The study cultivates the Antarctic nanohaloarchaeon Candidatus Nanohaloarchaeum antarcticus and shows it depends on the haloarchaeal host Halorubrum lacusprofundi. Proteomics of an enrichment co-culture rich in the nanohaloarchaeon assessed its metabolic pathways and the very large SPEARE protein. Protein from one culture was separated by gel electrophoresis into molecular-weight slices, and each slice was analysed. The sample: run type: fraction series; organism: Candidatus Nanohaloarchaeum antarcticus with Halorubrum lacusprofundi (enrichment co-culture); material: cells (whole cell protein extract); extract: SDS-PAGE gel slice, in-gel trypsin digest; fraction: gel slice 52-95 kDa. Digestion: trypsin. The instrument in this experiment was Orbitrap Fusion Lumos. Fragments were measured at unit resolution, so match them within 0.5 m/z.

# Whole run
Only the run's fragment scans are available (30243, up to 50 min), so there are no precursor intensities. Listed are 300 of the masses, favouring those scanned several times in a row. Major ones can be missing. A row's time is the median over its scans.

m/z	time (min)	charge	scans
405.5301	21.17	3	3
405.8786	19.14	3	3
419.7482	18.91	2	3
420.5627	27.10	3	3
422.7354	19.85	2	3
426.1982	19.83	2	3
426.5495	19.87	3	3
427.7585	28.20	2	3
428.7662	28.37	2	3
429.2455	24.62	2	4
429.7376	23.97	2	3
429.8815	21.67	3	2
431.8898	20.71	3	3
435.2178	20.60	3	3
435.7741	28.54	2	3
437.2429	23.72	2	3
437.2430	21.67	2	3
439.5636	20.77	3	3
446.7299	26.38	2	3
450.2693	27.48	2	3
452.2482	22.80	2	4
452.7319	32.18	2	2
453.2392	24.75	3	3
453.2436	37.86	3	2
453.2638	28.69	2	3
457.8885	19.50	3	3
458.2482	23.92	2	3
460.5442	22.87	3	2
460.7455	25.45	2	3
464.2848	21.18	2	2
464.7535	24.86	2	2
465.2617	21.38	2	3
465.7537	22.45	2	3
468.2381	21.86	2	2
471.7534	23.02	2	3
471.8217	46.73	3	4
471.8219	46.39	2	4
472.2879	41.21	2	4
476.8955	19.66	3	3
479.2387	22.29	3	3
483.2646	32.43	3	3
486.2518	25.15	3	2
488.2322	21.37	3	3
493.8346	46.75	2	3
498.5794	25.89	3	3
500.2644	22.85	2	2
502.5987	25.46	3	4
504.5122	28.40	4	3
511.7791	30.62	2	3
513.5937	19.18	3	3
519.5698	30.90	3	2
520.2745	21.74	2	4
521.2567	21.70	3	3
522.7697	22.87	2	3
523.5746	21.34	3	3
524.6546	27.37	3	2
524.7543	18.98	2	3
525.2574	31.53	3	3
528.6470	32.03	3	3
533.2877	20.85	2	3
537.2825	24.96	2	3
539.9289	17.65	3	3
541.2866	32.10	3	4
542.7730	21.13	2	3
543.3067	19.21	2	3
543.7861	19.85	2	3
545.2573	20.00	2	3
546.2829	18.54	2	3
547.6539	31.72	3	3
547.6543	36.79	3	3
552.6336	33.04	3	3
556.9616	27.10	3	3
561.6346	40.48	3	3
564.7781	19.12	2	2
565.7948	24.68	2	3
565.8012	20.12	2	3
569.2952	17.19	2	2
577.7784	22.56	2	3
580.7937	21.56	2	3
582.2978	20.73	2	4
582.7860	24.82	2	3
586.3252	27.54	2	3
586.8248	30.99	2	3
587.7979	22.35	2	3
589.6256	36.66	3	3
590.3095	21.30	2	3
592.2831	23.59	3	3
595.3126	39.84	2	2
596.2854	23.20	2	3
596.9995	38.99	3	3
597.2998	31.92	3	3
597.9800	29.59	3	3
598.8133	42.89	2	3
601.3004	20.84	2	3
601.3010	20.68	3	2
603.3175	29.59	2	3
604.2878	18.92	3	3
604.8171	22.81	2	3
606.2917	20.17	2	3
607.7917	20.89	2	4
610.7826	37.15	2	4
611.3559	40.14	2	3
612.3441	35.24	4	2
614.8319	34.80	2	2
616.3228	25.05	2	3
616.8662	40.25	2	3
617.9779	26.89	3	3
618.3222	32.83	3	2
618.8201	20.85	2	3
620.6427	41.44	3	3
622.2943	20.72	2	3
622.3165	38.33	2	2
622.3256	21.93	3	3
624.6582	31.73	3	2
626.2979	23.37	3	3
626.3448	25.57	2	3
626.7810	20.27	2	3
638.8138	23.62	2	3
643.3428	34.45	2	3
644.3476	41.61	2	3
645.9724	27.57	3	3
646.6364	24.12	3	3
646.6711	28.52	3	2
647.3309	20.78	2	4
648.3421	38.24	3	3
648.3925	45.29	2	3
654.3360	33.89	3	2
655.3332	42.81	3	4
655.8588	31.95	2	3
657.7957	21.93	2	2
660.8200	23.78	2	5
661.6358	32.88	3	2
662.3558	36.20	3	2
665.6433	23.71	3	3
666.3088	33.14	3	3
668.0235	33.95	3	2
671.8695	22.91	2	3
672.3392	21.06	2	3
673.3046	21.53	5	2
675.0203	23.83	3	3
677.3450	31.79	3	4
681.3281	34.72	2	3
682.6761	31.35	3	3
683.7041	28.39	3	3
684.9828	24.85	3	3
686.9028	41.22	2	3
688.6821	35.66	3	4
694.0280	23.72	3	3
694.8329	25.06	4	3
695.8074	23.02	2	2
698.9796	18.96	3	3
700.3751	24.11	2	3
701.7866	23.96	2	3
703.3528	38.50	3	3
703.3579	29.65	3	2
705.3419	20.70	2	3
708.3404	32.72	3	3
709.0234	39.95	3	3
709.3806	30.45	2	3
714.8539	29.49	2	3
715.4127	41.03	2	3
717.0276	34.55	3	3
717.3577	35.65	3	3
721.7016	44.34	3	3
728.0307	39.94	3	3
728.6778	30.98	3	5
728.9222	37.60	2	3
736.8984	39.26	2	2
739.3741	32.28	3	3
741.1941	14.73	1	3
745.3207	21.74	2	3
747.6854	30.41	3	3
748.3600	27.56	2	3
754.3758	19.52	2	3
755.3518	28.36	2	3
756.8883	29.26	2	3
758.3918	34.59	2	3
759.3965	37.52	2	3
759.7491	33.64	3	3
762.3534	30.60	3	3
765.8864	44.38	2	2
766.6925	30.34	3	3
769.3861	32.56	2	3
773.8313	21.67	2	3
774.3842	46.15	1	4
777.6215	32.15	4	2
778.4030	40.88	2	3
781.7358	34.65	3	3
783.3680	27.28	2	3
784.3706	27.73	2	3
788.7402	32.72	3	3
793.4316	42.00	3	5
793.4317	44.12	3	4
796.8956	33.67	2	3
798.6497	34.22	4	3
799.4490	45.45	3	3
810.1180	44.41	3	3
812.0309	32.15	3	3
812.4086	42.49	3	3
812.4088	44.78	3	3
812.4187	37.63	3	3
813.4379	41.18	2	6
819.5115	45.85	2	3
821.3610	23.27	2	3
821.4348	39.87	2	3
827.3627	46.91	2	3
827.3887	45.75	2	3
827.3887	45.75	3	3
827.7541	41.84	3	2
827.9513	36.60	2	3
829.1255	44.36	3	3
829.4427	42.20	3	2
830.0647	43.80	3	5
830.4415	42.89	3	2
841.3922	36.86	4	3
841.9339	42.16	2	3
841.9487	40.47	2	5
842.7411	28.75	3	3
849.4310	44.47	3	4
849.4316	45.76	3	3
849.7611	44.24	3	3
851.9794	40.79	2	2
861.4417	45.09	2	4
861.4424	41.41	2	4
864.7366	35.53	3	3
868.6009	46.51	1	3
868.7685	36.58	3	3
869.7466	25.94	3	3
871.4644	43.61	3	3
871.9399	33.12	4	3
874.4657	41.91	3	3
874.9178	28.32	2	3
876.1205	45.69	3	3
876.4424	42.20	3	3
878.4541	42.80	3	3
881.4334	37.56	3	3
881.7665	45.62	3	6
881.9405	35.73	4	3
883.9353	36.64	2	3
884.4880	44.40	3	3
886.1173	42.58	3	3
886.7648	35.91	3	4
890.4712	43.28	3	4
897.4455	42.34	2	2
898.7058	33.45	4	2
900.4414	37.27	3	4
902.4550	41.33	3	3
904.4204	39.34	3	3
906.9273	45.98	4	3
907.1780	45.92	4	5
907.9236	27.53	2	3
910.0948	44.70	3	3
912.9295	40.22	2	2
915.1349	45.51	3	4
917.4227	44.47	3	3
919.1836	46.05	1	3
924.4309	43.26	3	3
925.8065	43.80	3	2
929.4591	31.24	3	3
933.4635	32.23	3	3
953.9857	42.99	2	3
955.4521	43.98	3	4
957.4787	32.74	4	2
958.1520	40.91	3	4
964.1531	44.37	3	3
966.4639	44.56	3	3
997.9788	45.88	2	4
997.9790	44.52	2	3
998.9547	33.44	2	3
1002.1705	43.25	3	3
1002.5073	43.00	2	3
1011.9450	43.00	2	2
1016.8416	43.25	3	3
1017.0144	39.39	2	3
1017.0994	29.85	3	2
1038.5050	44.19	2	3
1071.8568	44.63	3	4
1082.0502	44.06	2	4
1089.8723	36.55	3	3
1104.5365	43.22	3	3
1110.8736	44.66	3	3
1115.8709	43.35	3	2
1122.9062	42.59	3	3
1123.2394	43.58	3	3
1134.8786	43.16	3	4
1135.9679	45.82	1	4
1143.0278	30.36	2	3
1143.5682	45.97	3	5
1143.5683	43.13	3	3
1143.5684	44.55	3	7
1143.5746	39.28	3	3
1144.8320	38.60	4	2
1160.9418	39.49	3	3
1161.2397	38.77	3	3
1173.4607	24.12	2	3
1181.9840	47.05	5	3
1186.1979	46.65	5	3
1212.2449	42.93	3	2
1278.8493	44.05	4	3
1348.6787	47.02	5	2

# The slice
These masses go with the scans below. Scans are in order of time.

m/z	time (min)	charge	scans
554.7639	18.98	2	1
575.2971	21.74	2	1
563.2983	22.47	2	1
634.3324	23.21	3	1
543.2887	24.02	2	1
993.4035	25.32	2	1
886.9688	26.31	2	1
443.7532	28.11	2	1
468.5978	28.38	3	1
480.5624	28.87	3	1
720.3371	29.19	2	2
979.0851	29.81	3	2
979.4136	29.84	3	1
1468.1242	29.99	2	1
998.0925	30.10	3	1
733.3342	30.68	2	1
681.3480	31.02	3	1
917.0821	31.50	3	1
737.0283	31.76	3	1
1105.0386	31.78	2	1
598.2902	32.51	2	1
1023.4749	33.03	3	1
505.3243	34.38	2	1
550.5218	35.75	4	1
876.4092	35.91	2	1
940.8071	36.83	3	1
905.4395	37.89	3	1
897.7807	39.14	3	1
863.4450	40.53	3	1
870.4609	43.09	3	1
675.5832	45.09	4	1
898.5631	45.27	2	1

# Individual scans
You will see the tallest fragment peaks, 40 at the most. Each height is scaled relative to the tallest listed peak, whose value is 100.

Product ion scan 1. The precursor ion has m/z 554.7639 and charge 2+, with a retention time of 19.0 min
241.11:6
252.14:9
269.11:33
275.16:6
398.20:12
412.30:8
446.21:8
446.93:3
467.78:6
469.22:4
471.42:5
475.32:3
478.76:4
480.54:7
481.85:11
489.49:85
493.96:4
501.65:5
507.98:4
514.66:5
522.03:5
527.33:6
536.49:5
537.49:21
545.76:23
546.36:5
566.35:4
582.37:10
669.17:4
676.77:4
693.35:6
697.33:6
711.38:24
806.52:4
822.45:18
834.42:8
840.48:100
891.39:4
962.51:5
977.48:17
Fragment annotation:
241.11	a2
252.14	b2-17
269.11	b2
275.16	y3
398.20	b3
412.30	y4
481.85	b9^2
489.49	y9^2
527.33	b4
545.76	parent-18^2
566.35	b5-18
582.37	y6
693.35	y7-18
697.33	b6
711.38	y7
822.45	y8-18
834.42	b7
840.48	y8
891.39	b8
962.51	b9
977.48	y9
Best hit: MHEEGIHGAK [high]

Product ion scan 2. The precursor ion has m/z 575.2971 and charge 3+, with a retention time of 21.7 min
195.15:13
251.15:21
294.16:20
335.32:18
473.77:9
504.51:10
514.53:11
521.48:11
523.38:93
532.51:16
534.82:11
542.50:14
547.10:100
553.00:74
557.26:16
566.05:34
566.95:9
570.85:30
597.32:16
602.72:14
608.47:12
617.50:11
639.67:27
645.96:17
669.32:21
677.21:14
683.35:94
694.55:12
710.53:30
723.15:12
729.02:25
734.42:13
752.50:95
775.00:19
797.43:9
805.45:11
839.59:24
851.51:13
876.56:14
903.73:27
Fragment annotation: none made
Best hit: unassigned

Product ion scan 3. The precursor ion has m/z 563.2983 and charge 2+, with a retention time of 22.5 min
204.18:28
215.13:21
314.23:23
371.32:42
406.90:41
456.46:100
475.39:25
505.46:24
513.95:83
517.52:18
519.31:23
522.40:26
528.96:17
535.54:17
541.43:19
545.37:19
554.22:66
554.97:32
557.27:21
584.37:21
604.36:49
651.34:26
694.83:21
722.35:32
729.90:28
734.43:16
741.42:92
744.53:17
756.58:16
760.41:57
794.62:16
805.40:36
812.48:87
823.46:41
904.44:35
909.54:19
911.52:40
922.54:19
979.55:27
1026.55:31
Fragment annotation:
204.18	y2
215.13	b2
314.23	b3
371.32	y7^2
406.90	y8^2
456.46	y9^2
475.39	y5
513.95	y10^2
522.40	b5
554.22	parent-18^2
604.36	y6
651.34	b6
722.35	b7
741.42	y7
805.40	b8-18
812.48	y8
823.46	b8
911.52	y9
922.54	b9
979.55	b10
1026.55	y10
Best hit: VDVAHEATVGK [high]

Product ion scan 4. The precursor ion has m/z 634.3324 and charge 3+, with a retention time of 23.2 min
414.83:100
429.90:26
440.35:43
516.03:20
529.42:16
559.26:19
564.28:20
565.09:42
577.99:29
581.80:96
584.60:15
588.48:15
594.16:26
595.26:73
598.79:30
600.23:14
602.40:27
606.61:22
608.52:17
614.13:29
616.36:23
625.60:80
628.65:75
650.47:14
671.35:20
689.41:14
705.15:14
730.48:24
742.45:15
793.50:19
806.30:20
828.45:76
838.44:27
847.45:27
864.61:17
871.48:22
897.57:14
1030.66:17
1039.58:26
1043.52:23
Fragment annotation:
429.90	y7^2
516.03	y9^2
602.40	y5
628.65	parent-18^3
650.47	b12^2
671.35	b6
730.48	y6
742.45	b7
871.48	b8
1030.66	y9
1043.52	b10
Best hit: RSAVEQAEGDKQSNIIR [fairly high]

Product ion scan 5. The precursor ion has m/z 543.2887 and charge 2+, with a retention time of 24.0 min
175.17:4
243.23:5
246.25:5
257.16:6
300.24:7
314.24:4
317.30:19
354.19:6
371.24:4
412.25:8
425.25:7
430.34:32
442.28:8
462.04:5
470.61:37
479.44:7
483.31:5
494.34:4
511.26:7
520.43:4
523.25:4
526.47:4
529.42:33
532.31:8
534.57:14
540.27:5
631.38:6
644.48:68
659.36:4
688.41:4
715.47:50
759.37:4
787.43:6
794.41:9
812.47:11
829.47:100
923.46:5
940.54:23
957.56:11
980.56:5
Fragment annotation:
175.17	y1
246.25	y2
257.16	b3
300.24	y3-17
317.30	y3
354.19	b4-17
371.24	b4
412.25	y4-18
425.25	b5-17
430.34	y4
442.28	b5
479.44	y9^2
529.42	y5
534.57	parent-18^2
540.27	b6-17
644.48	y6
715.47	y7
812.47	y8-17 or a9
829.47	y8
940.54	y9-17
957.56	y9
Best hit: GAQNADVIAAR [high]

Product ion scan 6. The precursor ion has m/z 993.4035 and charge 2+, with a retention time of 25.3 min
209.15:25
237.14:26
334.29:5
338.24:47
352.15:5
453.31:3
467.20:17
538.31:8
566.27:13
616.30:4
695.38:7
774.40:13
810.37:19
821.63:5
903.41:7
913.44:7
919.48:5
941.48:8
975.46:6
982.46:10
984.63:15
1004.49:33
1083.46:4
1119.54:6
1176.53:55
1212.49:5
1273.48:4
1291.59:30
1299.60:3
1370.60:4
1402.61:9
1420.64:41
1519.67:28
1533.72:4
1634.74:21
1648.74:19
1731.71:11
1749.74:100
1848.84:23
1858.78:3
Fragment annotation:
209.15	a2
237.14	b2
334.29	b3-18
338.24	y2
352.15	b3
453.31	y3
467.20	b4
538.31	a5
566.27	b5
616.30	y4
695.38	b6
774.40	y6
810.37	b7
903.41	y7
982.46	b9
984.63	parent-18^2
1004.49	y8
1083.46	b10
1119.54	y9
1176.53	y10
1212.49	b11
1273.48	y11-18
1291.59	y11
1299.60	b12
1370.60	b13
1402.61	y12-18
1420.64	y12
1519.67	y13
1533.72	b14
1634.74	y14
1648.74	b15
1731.71	y15-18
1749.74	y15
1848.84	y16
Best hit: HVDDVEDGDTESAYDYR [high]

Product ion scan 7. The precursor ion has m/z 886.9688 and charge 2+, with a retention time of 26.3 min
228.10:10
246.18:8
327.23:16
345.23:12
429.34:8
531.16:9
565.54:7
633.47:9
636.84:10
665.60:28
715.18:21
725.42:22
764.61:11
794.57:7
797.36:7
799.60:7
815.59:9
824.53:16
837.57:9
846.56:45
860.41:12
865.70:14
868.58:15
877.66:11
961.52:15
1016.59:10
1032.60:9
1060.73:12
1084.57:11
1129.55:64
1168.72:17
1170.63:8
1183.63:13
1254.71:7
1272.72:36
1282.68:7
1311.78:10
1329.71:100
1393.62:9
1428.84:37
Fragment annotation:
228.10	b3-18
327.23	b4-18
345.23	b4
636.84	y12^2
665.60	y13^2
715.18	y14^2
725.42	y7
764.61	y15^2 or b16^2
794.57	b9-18
824.53	y8
961.52	y9
1060.73	y10
1254.71	y12-18
1272.72	y12
1282.68	b14-17
1311.78	y13-18
1329.71	y13
1428.84	y14
Best hit: GSTVVGPDVHVGHGVEVK [high]

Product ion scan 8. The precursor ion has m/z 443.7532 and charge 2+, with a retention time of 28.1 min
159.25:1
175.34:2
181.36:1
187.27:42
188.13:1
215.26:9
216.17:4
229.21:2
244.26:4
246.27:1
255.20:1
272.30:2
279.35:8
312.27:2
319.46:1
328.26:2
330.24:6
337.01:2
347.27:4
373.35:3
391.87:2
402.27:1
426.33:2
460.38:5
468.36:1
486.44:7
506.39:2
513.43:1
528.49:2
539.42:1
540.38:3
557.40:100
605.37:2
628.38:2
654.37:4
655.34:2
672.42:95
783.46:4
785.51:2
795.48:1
Fragment annotation:
175.34	y1
187.27	a2
215.26	b2
279.35	y5^2
337.01	y6^2
347.27	y3
460.38	y4
557.40	y5
654.37	y6-18
655.34	y6-18 iso1
672.42	y6
Best hit: TIDPLTAR [high]

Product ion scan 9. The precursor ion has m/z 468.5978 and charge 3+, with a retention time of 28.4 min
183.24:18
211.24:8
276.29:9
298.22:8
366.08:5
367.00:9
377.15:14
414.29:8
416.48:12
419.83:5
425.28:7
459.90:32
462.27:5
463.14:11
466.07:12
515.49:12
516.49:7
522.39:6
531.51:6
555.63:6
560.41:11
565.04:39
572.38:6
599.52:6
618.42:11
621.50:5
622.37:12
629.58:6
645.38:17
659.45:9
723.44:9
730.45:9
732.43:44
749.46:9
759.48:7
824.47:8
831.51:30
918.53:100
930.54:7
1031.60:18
Fragment annotation:
276.29	b2
367.00	y6^2
377.15	y10^3
416.48	y7^2
419.83	y11^3
425.28	y3
459.90	y8^2
565.04	y10^2
645.38	y5
732.43	y6
759.48	b7
831.51	y7
918.53	y8
1031.60	y9
Best hit: FKPISVSGYHIR [high]

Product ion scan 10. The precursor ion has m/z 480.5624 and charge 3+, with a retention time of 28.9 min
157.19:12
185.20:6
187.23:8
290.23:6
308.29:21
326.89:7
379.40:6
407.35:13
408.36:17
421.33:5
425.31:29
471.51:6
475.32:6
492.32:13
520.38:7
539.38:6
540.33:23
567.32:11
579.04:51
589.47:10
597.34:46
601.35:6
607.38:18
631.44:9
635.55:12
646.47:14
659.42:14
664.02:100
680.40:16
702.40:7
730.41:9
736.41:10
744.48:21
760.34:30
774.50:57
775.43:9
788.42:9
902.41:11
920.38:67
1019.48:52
Fragment annotation:
157.19	y1-18
421.33	b4
425.31	y3
520.38	b5
540.33	y4
579.04	y9^2
597.34	y5
635.55	y10^2
664.02	y11^2
680.40	b6
760.34	y6
902.41	y7-18
920.38	y7
1019.48	y8
Best hit: IGLHVC[Carbamidomethyl]YGDYSR [high]

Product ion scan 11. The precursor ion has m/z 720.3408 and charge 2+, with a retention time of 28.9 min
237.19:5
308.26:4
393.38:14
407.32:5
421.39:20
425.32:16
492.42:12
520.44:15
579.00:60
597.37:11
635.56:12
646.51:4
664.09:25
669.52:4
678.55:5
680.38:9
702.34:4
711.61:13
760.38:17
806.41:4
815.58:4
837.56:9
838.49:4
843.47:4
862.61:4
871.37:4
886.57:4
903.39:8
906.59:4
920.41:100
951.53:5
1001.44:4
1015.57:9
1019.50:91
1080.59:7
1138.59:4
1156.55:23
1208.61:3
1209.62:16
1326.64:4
Same neutral mass as scan 10, at another charge and at about the same time. Shared peaks include scan 10's y3, y5, y6, y7, y8, y9^2, y10^2 and y11^2.
Fragment annotation:
393.38	a4
407.32	y3-18
421.39	b4
425.32	y3
492.42	a5
520.44	b5
579.00	y9^2
597.37	y5
635.56	y10^2
664.09	y11^2
680.38	b6
711.61	parent-18^2
760.38	y6
815.58	a7
843.47	b7
903.39	y7-17
920.41	y7
1001.44	y8-18
1015.57	b9
1019.50	y8
1138.59	y9-18
1156.55	y9
1326.64	y11
Best hit: IGLHVC[Carbamidomethyl]YGDYSR [high]

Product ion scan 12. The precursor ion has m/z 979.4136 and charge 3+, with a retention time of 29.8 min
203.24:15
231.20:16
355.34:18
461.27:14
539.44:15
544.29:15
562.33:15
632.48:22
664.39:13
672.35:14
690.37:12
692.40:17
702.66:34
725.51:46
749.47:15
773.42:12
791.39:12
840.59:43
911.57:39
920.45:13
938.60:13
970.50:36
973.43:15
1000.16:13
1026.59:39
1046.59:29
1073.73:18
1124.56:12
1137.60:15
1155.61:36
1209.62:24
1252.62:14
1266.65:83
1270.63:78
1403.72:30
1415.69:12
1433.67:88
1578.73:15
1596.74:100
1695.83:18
Fragment annotation:
203.24	a2
231.20	b2
355.34	y3
461.27	b4
539.44	y5
544.29	b5-18
562.33	b5
672.35	b6-18
690.37	b6
725.51	y7
773.42	b7-18
791.39	b7
840.59	y8
911.57	y9
920.45	b8-18
938.60	b8
973.43	parent-18^3
1000.16	y18^2
1026.59	y10
1073.73	y19^2
1137.60	y11-18
1155.61	y11
1252.62	y12-18
1270.63	y12
1415.69	y13-18
1433.67	y13
1578.73	y14-18
1596.74	y14
1695.83	y15
Best hit: TEDDTQTFN[Deamidated]STVYYDEDADGEAIAHK [fairly high]

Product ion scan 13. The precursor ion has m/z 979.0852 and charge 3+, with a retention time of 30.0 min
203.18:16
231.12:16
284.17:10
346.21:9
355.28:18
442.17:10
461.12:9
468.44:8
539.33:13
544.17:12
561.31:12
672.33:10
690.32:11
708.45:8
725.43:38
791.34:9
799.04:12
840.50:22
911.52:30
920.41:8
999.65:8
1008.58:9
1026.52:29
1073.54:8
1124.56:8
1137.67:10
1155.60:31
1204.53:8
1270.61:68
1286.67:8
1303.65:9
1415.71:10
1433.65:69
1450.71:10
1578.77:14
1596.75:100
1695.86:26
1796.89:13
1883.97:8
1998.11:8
Relative to scan 12, the neutral mass is about 0.99 Da lighter. The peaks in common include that scan's y8, y9, y10, y11, y12, y13, y14 and y15.
Fragment annotation:
203.18	a2
231.12	b2
284.17	y2
346.21	b3
355.28	y3
461.12	b4
468.44	y4
539.33	y5
544.17	b5-18
672.33	b6-18
690.32	b6
708.45	y7-17 or y13-18^2
725.43	y7
791.34	b7
799.04	y14^2
840.50	y8
911.52	y9
920.41	b8-18
999.65	y18^2
1008.58	y10-18
1026.52	y10
1137.67	y11-18
1155.60	y11
1270.61	y12
1286.67	y23-18^2
1415.71	y13-18
1433.65	y13
1578.77	y14-18
1596.75	y14
1695.86	y15
1796.89	y16
1883.97	y17
1998.11	y18
Best hit: TEDDTQTFNSTVYYDEDADGEAIAHK [high]

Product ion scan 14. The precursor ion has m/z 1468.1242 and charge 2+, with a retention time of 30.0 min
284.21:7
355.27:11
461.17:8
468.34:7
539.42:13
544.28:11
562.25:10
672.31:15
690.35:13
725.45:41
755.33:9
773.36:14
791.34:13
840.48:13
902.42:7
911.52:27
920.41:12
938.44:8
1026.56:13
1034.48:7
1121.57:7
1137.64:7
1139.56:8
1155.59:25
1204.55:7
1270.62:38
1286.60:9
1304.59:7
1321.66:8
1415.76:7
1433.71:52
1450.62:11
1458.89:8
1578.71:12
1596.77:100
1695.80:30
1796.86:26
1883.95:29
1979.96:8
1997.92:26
Same neutral mass as scan 13, in a different charge state and at about the same time. The peaks in common include that scan's y11, y12, y13, y14, y15, y16, y17 and y18.
Fragment annotation:
284.21	y2
355.27	y3
461.17	b4
468.34	y4
539.42	y5
544.28	b5-18
562.25	b5
672.31	b6-18
690.35	b6
725.45	y7
773.36	b7-18
791.34	b7
840.48	y8
911.52	y9
920.41	b8-18
938.44	b8
1026.56	y10
1034.48	b9-18
1121.57	b10-18
1137.64	y11-18
1139.56	b10
1155.59	y11
1270.62	y12
1286.60	y23-18^2
1321.66	b12-18
1415.76	y13-18
1433.71	y13
1578.71	y14-18
1596.77	y14
1695.80	y15
1796.86	y16
1883.95	y17
1979.96	y18-18
1997.92	y18
Best hit: TEDDTQTFNSTVYYDEDADGEAIAHK [high]

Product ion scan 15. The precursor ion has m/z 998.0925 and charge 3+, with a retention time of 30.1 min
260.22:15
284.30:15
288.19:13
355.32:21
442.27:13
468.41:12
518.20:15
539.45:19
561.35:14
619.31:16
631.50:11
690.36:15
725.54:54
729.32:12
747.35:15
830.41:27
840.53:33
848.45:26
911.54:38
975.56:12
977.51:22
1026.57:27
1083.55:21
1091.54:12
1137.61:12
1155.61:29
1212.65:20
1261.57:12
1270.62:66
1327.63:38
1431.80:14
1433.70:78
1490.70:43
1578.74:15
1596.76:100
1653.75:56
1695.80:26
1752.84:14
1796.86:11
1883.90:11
Compared with scan 14, the neutral mass is about 57.02 Da heavier. Shared peaks include scan 14's y10, y11, y12, y13, y14, y15, y16 and y17. Moved by the same mass: that scan's b4 to 518.20, b5 to 619.31, b6 to 747.35.
Fragment annotation:
260.22	a2
284.30	y2
288.19	b2
355.32	y3
468.41	y4
518.20	b4
539.45	y5
619.31	b5
725.54	y7
729.32	b6-18
747.35	b6
830.41	b7-18
840.53	y8
848.45	b7 or y15^2
911.54	y9
977.51	b8-18
1026.57	y10
1091.54	b9-18
1137.61	y11-18
1155.61	y11
1270.62	y12
1433.70	y13
1578.74	y14-18
1596.76	y14
1695.80	y15
1796.86	y16
1883.90	y17
Best hit: [Carbamidomethyl]-TEDDTQTFNSTVYYDEDADGEAIAHK [low] / TE[Carbamidomethyl]DDTQTFNSTVYYDEDADGEAIAHK [very low]
Same sequence; the site is what is uncertain.

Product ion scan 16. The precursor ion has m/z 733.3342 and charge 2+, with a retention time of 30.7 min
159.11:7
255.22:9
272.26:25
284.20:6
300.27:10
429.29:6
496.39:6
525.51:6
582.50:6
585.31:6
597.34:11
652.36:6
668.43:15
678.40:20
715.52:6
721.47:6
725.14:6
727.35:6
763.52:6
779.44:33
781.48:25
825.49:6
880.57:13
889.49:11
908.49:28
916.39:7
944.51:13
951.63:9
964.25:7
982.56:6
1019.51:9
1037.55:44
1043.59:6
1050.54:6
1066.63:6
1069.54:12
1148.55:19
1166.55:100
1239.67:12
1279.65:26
Fragment annotation:
272.26	a2
300.27	b2
429.29	b3
678.40	y6
779.44	y7
908.49	y8
1019.51	y9-18
1037.55	y9
1148.55	y10-18
1166.55	y10
1279.65	y11
Best hit: WLEEETGSMEVR [high]

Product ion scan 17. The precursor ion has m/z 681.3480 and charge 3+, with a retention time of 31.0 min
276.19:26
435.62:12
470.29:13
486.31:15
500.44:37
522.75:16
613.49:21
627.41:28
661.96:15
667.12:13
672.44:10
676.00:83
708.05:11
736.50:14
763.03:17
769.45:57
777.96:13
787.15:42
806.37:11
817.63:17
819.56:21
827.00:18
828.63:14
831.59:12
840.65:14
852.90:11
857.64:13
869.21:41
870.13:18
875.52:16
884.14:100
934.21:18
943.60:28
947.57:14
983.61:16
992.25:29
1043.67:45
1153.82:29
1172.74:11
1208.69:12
Fragment annotation:
276.19	y2
470.29	b4
500.44	b8^2
522.75	y8^2
613.49	b10^2 or y5-18
763.03	b12^2
777.96	y12-18^2
787.15	y12^2
817.63	y6
819.56	b13^2
884.14	b14^2
943.60	y15^2
1043.67	y8
1172.74	y9
Best hit: RIAEERDEPEWLLETR [high]

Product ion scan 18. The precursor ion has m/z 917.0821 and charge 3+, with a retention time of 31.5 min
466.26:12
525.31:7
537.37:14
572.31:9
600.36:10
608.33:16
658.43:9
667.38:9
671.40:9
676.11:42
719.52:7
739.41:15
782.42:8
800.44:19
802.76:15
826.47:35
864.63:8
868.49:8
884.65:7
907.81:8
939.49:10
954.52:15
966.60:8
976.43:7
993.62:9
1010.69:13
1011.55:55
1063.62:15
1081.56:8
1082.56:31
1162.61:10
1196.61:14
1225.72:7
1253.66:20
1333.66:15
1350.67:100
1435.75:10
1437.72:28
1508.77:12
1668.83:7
Fragment annotation:
466.26	y4
537.37	y5
572.31	b6
608.33	y6
671.40	b7
676.11	y14^2
719.52	y15^2
739.41	y7
782.42	b8-18
800.44	b8
826.47	y8
954.52	y9
966.60	y20-18^2
993.62	b10-17 or y10-18
1010.69	b10
1011.55	y10
1063.62	b11-18
1081.56	b11
1082.56	y11
1196.61	y12
1253.66	y13
1333.66	y14-17
1350.67	y14
1437.72	y15
1508.77	y16
1668.83	y17
Best hit: AAEGQDVEPLAC[Carbamidomethyl]ASPGNAGQSMAAYAGR [high]

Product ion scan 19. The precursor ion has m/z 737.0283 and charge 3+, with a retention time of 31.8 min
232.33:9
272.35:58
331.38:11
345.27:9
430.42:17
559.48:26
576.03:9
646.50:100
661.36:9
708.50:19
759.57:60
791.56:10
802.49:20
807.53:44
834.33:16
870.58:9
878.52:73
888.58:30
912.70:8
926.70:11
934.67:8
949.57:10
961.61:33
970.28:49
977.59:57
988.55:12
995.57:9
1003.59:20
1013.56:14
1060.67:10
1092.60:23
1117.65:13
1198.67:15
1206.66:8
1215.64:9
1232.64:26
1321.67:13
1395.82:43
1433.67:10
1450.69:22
Fragment annotation:
232.33	y2
331.38	y3
430.42	y4
559.48	y5 or y10^2
646.50	y6
661.36	b13^2
708.50	b7
759.57	y7
807.53	b8
870.58	y8-18
878.52	b9
888.58	y8
977.59	b10 or y18^2
1003.59	y9
1060.67	y20-18^2
1092.60	b11
1117.65	y10
1206.66	b12
1215.64	y11-17
1232.64	y11
1321.67	b13
1433.67	b14-17
1450.69	b14
Best hit: AALAEHDVAVDNDELSEVVGR [high]

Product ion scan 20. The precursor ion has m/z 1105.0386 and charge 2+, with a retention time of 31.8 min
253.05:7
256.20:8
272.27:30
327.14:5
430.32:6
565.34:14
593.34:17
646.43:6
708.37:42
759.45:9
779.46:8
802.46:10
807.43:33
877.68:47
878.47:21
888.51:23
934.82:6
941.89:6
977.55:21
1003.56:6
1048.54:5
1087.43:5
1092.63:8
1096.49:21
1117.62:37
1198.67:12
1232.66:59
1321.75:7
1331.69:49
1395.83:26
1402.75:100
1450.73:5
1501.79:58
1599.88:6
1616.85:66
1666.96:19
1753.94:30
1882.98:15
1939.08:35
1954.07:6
Same neutral mass as scan 19, at another charge and at about the same time. The peaks in common include scan 19's b14, y4, y6, y7, y8, y9, y10 and y11.
Fragment annotation:
256.20	b3
327.14	b4
430.32	y4
565.34	a6
593.34	b6
646.43	y6
708.37	b7
759.45	y7
779.46	a8
807.43	b8
877.68	y16^2
878.47	b9
888.51	y8
941.89	y17^2
977.55	b10
1003.56	y9
1092.63	b11
1117.62	y10
1232.66	y11
1321.75	b13
1331.69	y12
1402.75	y13
1450.73	b14
1501.79	y14
1599.88	y15-17
1616.85	y15
1753.94	y16
1882.98	y17
1954.07	y18
Best hit: AALAEHDVAVDNDELSEVVGR [high]

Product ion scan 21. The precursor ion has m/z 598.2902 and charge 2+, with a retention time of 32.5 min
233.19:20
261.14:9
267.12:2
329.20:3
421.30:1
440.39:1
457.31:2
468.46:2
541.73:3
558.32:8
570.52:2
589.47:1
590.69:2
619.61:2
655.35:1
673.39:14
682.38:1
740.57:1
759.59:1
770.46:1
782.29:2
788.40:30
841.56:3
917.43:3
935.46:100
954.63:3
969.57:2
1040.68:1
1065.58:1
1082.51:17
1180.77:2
Fragment annotation:
233.19	a2
261.14	b2
329.20	y3
457.31	y4
468.46	y8^2
541.73	y9^2
558.32	y5
655.35	y6-18
673.39	y6
788.40	y7
917.43	y8-18
935.46	y8
1082.51	y9
Best hit: LFFDDTQGPR [high]

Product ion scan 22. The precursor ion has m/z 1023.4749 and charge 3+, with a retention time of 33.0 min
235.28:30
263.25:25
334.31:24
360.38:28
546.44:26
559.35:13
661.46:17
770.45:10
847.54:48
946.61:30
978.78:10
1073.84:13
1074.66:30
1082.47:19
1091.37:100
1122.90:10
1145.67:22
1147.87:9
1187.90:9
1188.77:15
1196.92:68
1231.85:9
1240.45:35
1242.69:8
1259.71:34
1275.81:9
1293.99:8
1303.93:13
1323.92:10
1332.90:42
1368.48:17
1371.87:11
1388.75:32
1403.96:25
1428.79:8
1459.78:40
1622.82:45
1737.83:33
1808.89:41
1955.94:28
Fragment annotation:
235.28	a2
263.25	b2
334.31	b3
360.38	y3
546.44	y5
661.46	y6
847.54	y7
946.61	y8
978.78	y17^2
1074.66	y9
1091.37	y19^2
1145.67	y10
1147.87	y20^2
1187.90	y21-18^2
1196.92	y21^2
1240.45	y22^2
1242.69	b13-18 or y11-17
1259.71	y11
1275.81	y23^2
1323.92	y25-18^2
1332.90	y25^2
1368.48	y26^2
1388.75	y12
1403.96	y27^2
1428.79	b15-18
1459.78	y13
1622.82	y14
1737.83	y15
1808.89	y16
1955.94	y17
Best hit: YVAAGGASPNPQFADYAENAQVWDADGKR [high]

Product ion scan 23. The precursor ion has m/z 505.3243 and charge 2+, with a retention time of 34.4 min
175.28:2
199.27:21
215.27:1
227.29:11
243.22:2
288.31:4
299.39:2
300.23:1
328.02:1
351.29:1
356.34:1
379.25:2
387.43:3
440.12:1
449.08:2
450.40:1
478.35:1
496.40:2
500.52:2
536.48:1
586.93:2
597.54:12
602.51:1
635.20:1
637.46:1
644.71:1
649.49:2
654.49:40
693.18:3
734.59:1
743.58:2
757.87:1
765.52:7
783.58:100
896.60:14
Fragment annotation:
199.27	a2
227.29	b2
288.31	y2
299.39	y5^2
387.43	y3
597.54	y5
654.49	y6
765.52	y7-18
783.58	y7
896.60	y8
Best hit: LLEGPLVIR [high]

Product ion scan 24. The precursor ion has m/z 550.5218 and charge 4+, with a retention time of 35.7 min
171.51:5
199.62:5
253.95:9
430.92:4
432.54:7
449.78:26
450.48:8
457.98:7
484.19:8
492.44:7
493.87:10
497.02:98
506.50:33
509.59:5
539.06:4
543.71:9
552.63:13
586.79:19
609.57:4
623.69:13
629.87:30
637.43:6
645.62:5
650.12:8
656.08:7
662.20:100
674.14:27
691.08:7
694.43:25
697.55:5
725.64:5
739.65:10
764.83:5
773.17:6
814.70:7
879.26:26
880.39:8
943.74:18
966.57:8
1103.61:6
Fragment annotation:
253.95	y4^2
506.50	y4
509.59	y8^2
543.71	y13^3
586.79	y14^3
637.43	y5
694.43	y6
764.83	y12^2
773.17	b13-18^2
814.70	y13^2
879.26	y14^2
943.74	y15^2
Best hit: ESPEEVIRLEHWGMPFSR [high]

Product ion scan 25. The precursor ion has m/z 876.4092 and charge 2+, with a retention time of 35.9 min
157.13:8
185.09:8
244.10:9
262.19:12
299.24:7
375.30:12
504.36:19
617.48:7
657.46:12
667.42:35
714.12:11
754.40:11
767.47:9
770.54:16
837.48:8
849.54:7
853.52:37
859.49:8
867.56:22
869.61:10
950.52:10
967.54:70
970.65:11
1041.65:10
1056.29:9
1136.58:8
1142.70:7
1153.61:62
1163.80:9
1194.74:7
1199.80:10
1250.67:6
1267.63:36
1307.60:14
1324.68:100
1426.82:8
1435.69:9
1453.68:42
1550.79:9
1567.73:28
Fragment annotation:
157.13	y1-18 or a2
185.09	b2
244.10	y2-18
262.19	y2
299.24	b3
375.30	y3
504.36	y4
667.42	y5
767.47	b7-18
853.52	y6
867.56	parent-18^2
950.52	y7-17
967.54	y7
1136.58	y8-17
1153.61	y8
1250.67	y9-17
1267.63	y9
1307.60	y10-17
1324.68	y10
1435.69	y11-18
1453.68	y11
1550.79	y12-17
1567.73	y12
Best hit: ALNEGNWNWYEISR [high]

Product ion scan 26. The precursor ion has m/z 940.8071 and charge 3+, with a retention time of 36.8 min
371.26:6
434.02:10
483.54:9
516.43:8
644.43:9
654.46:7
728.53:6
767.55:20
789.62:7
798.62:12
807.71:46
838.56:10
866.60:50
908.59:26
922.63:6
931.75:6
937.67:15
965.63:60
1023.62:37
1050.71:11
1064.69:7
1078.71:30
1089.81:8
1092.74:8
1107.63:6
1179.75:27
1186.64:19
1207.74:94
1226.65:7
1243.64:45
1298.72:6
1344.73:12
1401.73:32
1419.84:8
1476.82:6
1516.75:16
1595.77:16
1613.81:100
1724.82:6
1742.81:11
Fragment annotation:
371.26	b3
434.02	b8^2
483.54	b9^2
516.43	y4
644.43	y5
654.46	b6
767.55	b7
798.62	y14-18^2
807.71	y14^2 or y6
838.56	a8
866.60	b8
908.59	y7
937.67	a9
965.63	b9
1023.62	y8
1050.71	a10
1078.71	b10
1179.75	a11
1186.64	y9
1207.74	b11
1226.65	y10-17
1243.64	y10
1344.73	y11
1401.73	y12
1419.84	b13
1476.82	b14
1516.75	y13
1595.77	y14-18
1613.81	y14
1724.82	y15-18
1742.81	y15
Best hit: DVRPGELVVLEPDGTGYDTYQLVER [high]

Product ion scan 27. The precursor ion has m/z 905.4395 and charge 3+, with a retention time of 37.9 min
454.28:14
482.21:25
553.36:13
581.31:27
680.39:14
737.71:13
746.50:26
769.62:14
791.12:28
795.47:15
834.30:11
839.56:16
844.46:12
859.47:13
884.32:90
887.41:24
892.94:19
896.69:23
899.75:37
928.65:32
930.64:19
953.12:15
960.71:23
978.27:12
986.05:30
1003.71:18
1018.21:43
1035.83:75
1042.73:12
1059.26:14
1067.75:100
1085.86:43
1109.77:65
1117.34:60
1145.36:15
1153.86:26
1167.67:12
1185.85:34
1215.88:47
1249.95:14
Fragment annotation:
454.28	a5
482.21	b5
553.36	a6
581.31	b6
680.39	b7
746.50	y8
791.12	y22^3
795.47	b8
839.56	y16^2
859.47	y9
892.94	b16^2
899.75	parent-18^3
928.65	b17^2
930.64	y10
960.71	y18^2
1018.21	y19^2
1067.75	y20^2
1117.34	y21^2
1185.85	y22^2
Best hit: GGTEHVVDEIERAM[Oxidation]EDAIGGVSSALR [fairly high]

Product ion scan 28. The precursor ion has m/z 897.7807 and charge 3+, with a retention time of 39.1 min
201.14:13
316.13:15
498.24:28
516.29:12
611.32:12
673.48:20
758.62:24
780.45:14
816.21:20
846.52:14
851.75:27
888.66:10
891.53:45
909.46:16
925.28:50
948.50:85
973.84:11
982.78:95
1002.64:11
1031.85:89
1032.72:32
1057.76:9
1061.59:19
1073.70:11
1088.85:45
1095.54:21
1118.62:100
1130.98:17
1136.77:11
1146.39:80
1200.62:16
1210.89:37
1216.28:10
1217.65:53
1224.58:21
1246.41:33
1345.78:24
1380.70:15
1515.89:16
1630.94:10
Fragment annotation:
201.14	b2
498.24	b5-18
516.29	b5
611.32	b6-18
673.48	y13^2
758.62	y15^2
816.21	y16^2 or b16^2
851.75	y17^2
891.53	y8
925.28	y18^2
948.50	y9
982.78	y19^2
1031.85	y20^2
1061.59	y10
1088.85	y21^2
1118.62	y11
1146.39	y22^2
1200.62	y12-17
1210.89	y23^2
1217.65	y12
1246.41	y24^2
1345.78	y13
1515.89	y15
1630.94	y16 or b16
Best hit: EAAEDLVDFADGLKVGIGPGSIC[Carbamidomethyl]TTR [high]

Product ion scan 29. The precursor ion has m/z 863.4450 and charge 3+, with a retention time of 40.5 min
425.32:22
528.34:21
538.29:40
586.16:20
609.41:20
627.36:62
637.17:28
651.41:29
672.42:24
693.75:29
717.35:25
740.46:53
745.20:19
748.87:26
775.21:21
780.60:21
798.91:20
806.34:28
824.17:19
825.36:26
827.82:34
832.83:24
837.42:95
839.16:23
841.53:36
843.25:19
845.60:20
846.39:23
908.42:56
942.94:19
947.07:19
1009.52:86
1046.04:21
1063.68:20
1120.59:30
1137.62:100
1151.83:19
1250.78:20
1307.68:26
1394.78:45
Fragment annotation:
528.34	b5
538.29	y4
627.36	b6
651.41	y5
717.35	b16-18^2
740.46	b7
837.42	y7
908.42	y8
1009.52	y9
1120.59	y10-17
1137.62	y10
1250.78	y11
1307.68	y12
1394.78	y13
Best hit: SDPVEVIVGGAGLSGIQTAGEIAEYR [high]

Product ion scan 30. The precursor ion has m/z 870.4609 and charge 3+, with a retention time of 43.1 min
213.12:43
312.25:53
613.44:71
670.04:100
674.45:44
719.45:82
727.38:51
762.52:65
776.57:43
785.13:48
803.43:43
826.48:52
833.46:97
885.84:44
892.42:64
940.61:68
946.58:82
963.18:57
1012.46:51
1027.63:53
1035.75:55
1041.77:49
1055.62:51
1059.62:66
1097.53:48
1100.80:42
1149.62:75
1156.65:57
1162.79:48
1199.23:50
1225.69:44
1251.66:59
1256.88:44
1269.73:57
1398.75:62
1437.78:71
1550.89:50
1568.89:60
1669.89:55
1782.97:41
Fragment annotation:
213.12	b2
312.25	b3
613.44	b11^2
670.04	b12^2
719.45	b13^2
762.52	y7
833.46	y8
885.84	y16^2
946.58	y9
1035.75	y19^2
1059.62	y10
1149.62	y21^2
1199.23	y22^2
1225.69	b11
1256.88	y23^2
1437.78	b13
1550.89	b14
Best hit: PDVVEAIDDRDIVLILASDVEANK [high]

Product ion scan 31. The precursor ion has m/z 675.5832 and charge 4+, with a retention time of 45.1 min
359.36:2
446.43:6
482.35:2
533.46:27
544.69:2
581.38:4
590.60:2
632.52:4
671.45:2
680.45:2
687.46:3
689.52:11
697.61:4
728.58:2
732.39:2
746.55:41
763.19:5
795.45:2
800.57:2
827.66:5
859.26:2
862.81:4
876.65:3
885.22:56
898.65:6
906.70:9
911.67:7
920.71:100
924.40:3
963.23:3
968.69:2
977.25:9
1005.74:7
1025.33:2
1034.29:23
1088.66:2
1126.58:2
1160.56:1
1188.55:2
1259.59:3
Fragment annotation:
359.36	y3
446.43	y4
482.35	b5
533.46	y5
581.38	b6
632.52	y6
671.45	y7-18
680.45	b7
689.52	y7
697.61	b13^2
746.55	y8
763.19	b14^2
795.45	b8
827.66	b15^2
885.22	b16^2
911.67	b17-18^2
920.71	b17^2
924.40	b9
977.25	b18^2
1005.74	b19^2
1034.29	b20^2
Best hit: GGTEHVVDEIERAMEDAIGGVSSALR as its M+1 isotope [high]

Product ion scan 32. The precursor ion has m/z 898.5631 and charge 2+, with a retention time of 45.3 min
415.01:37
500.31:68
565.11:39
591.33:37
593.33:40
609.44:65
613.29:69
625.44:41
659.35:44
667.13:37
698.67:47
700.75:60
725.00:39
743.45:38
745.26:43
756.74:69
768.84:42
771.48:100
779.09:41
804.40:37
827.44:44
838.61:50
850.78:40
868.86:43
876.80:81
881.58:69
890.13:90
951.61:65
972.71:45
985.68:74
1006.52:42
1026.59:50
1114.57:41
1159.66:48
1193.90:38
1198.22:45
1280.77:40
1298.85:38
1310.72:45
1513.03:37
Fragment annotation:
500.31	y4
613.29	y5
838.61	y8
951.61	y9
1513.03	y14
Best hit: AIVPFAFVLAPGIVLLR [fairly high]

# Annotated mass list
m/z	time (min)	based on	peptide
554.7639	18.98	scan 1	MHEEGIHGAK
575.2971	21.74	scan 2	unknown
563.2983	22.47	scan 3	VDVAHEATVGK
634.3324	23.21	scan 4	RSAVEQAEGDKQSNIIR
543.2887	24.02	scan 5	GAQNADVIAAR
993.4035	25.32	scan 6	HVDDVEDGDTESAYDYR
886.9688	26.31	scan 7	GSTVVGPDVHVGHGVEVK
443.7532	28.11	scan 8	TIDPLTAR
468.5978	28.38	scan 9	FKPISVSGYHIR
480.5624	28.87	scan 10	IGLHVC[Carbamidomethyl]YGDYSR
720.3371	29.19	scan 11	IGLHVC[Carbamidomethyl]YGDYSR
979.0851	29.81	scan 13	TEDDTQTFNSTVYYDEDADGEAIAHK
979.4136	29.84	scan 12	TEDDTQTFN[Deamidated]STVYYDEDADGEAIAHK
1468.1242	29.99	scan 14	TEDDTQTFNSTVYYDEDADGEAIAHK
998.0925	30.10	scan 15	[Carbamidomethyl]-TEDDTQTFNSTVYYDEDADGEAIAHK (uncertain)
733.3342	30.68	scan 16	WLEEETGSMEVR
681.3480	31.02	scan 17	RIAEERDEPEWLLETR
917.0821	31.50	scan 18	AAEGQDVEPLAC[Carbamidomethyl]ASPGNAGQSMAAYAGR
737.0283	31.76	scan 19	AALAEHDVAVDNDELSEVVGR
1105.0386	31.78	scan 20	AALAEHDVAVDNDELSEVVGR
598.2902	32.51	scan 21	LFFDDTQGPR
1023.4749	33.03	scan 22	YVAAGGASPNPQFADYAENAQVWDADGKR
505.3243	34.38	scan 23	LLEGPLVIR
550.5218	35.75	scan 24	ESPEEVIRLEHWGMPFSR
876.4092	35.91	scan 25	ALNEGNWNWYEISR
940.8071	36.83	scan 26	DVRPGELVVLEPDGTGYDTYQLVER
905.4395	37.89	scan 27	GGTEHVVDEIERAM[Oxidation]EDAIGGVSSALR
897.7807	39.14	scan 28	EAAEDLVDFADGLKVGIGPGSIC[Carbamidomethyl]TTR
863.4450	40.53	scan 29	SDPVEVIVGGAGLSGIQTAGEIAEYR
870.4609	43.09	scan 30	PDVVEAIDDRDIVLILASDVEANK
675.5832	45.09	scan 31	GGTEHVVDEIERAMEDAIGGVSSALR as its M+1 isotope
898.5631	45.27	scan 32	AIVPFAFVLAPGIVLLR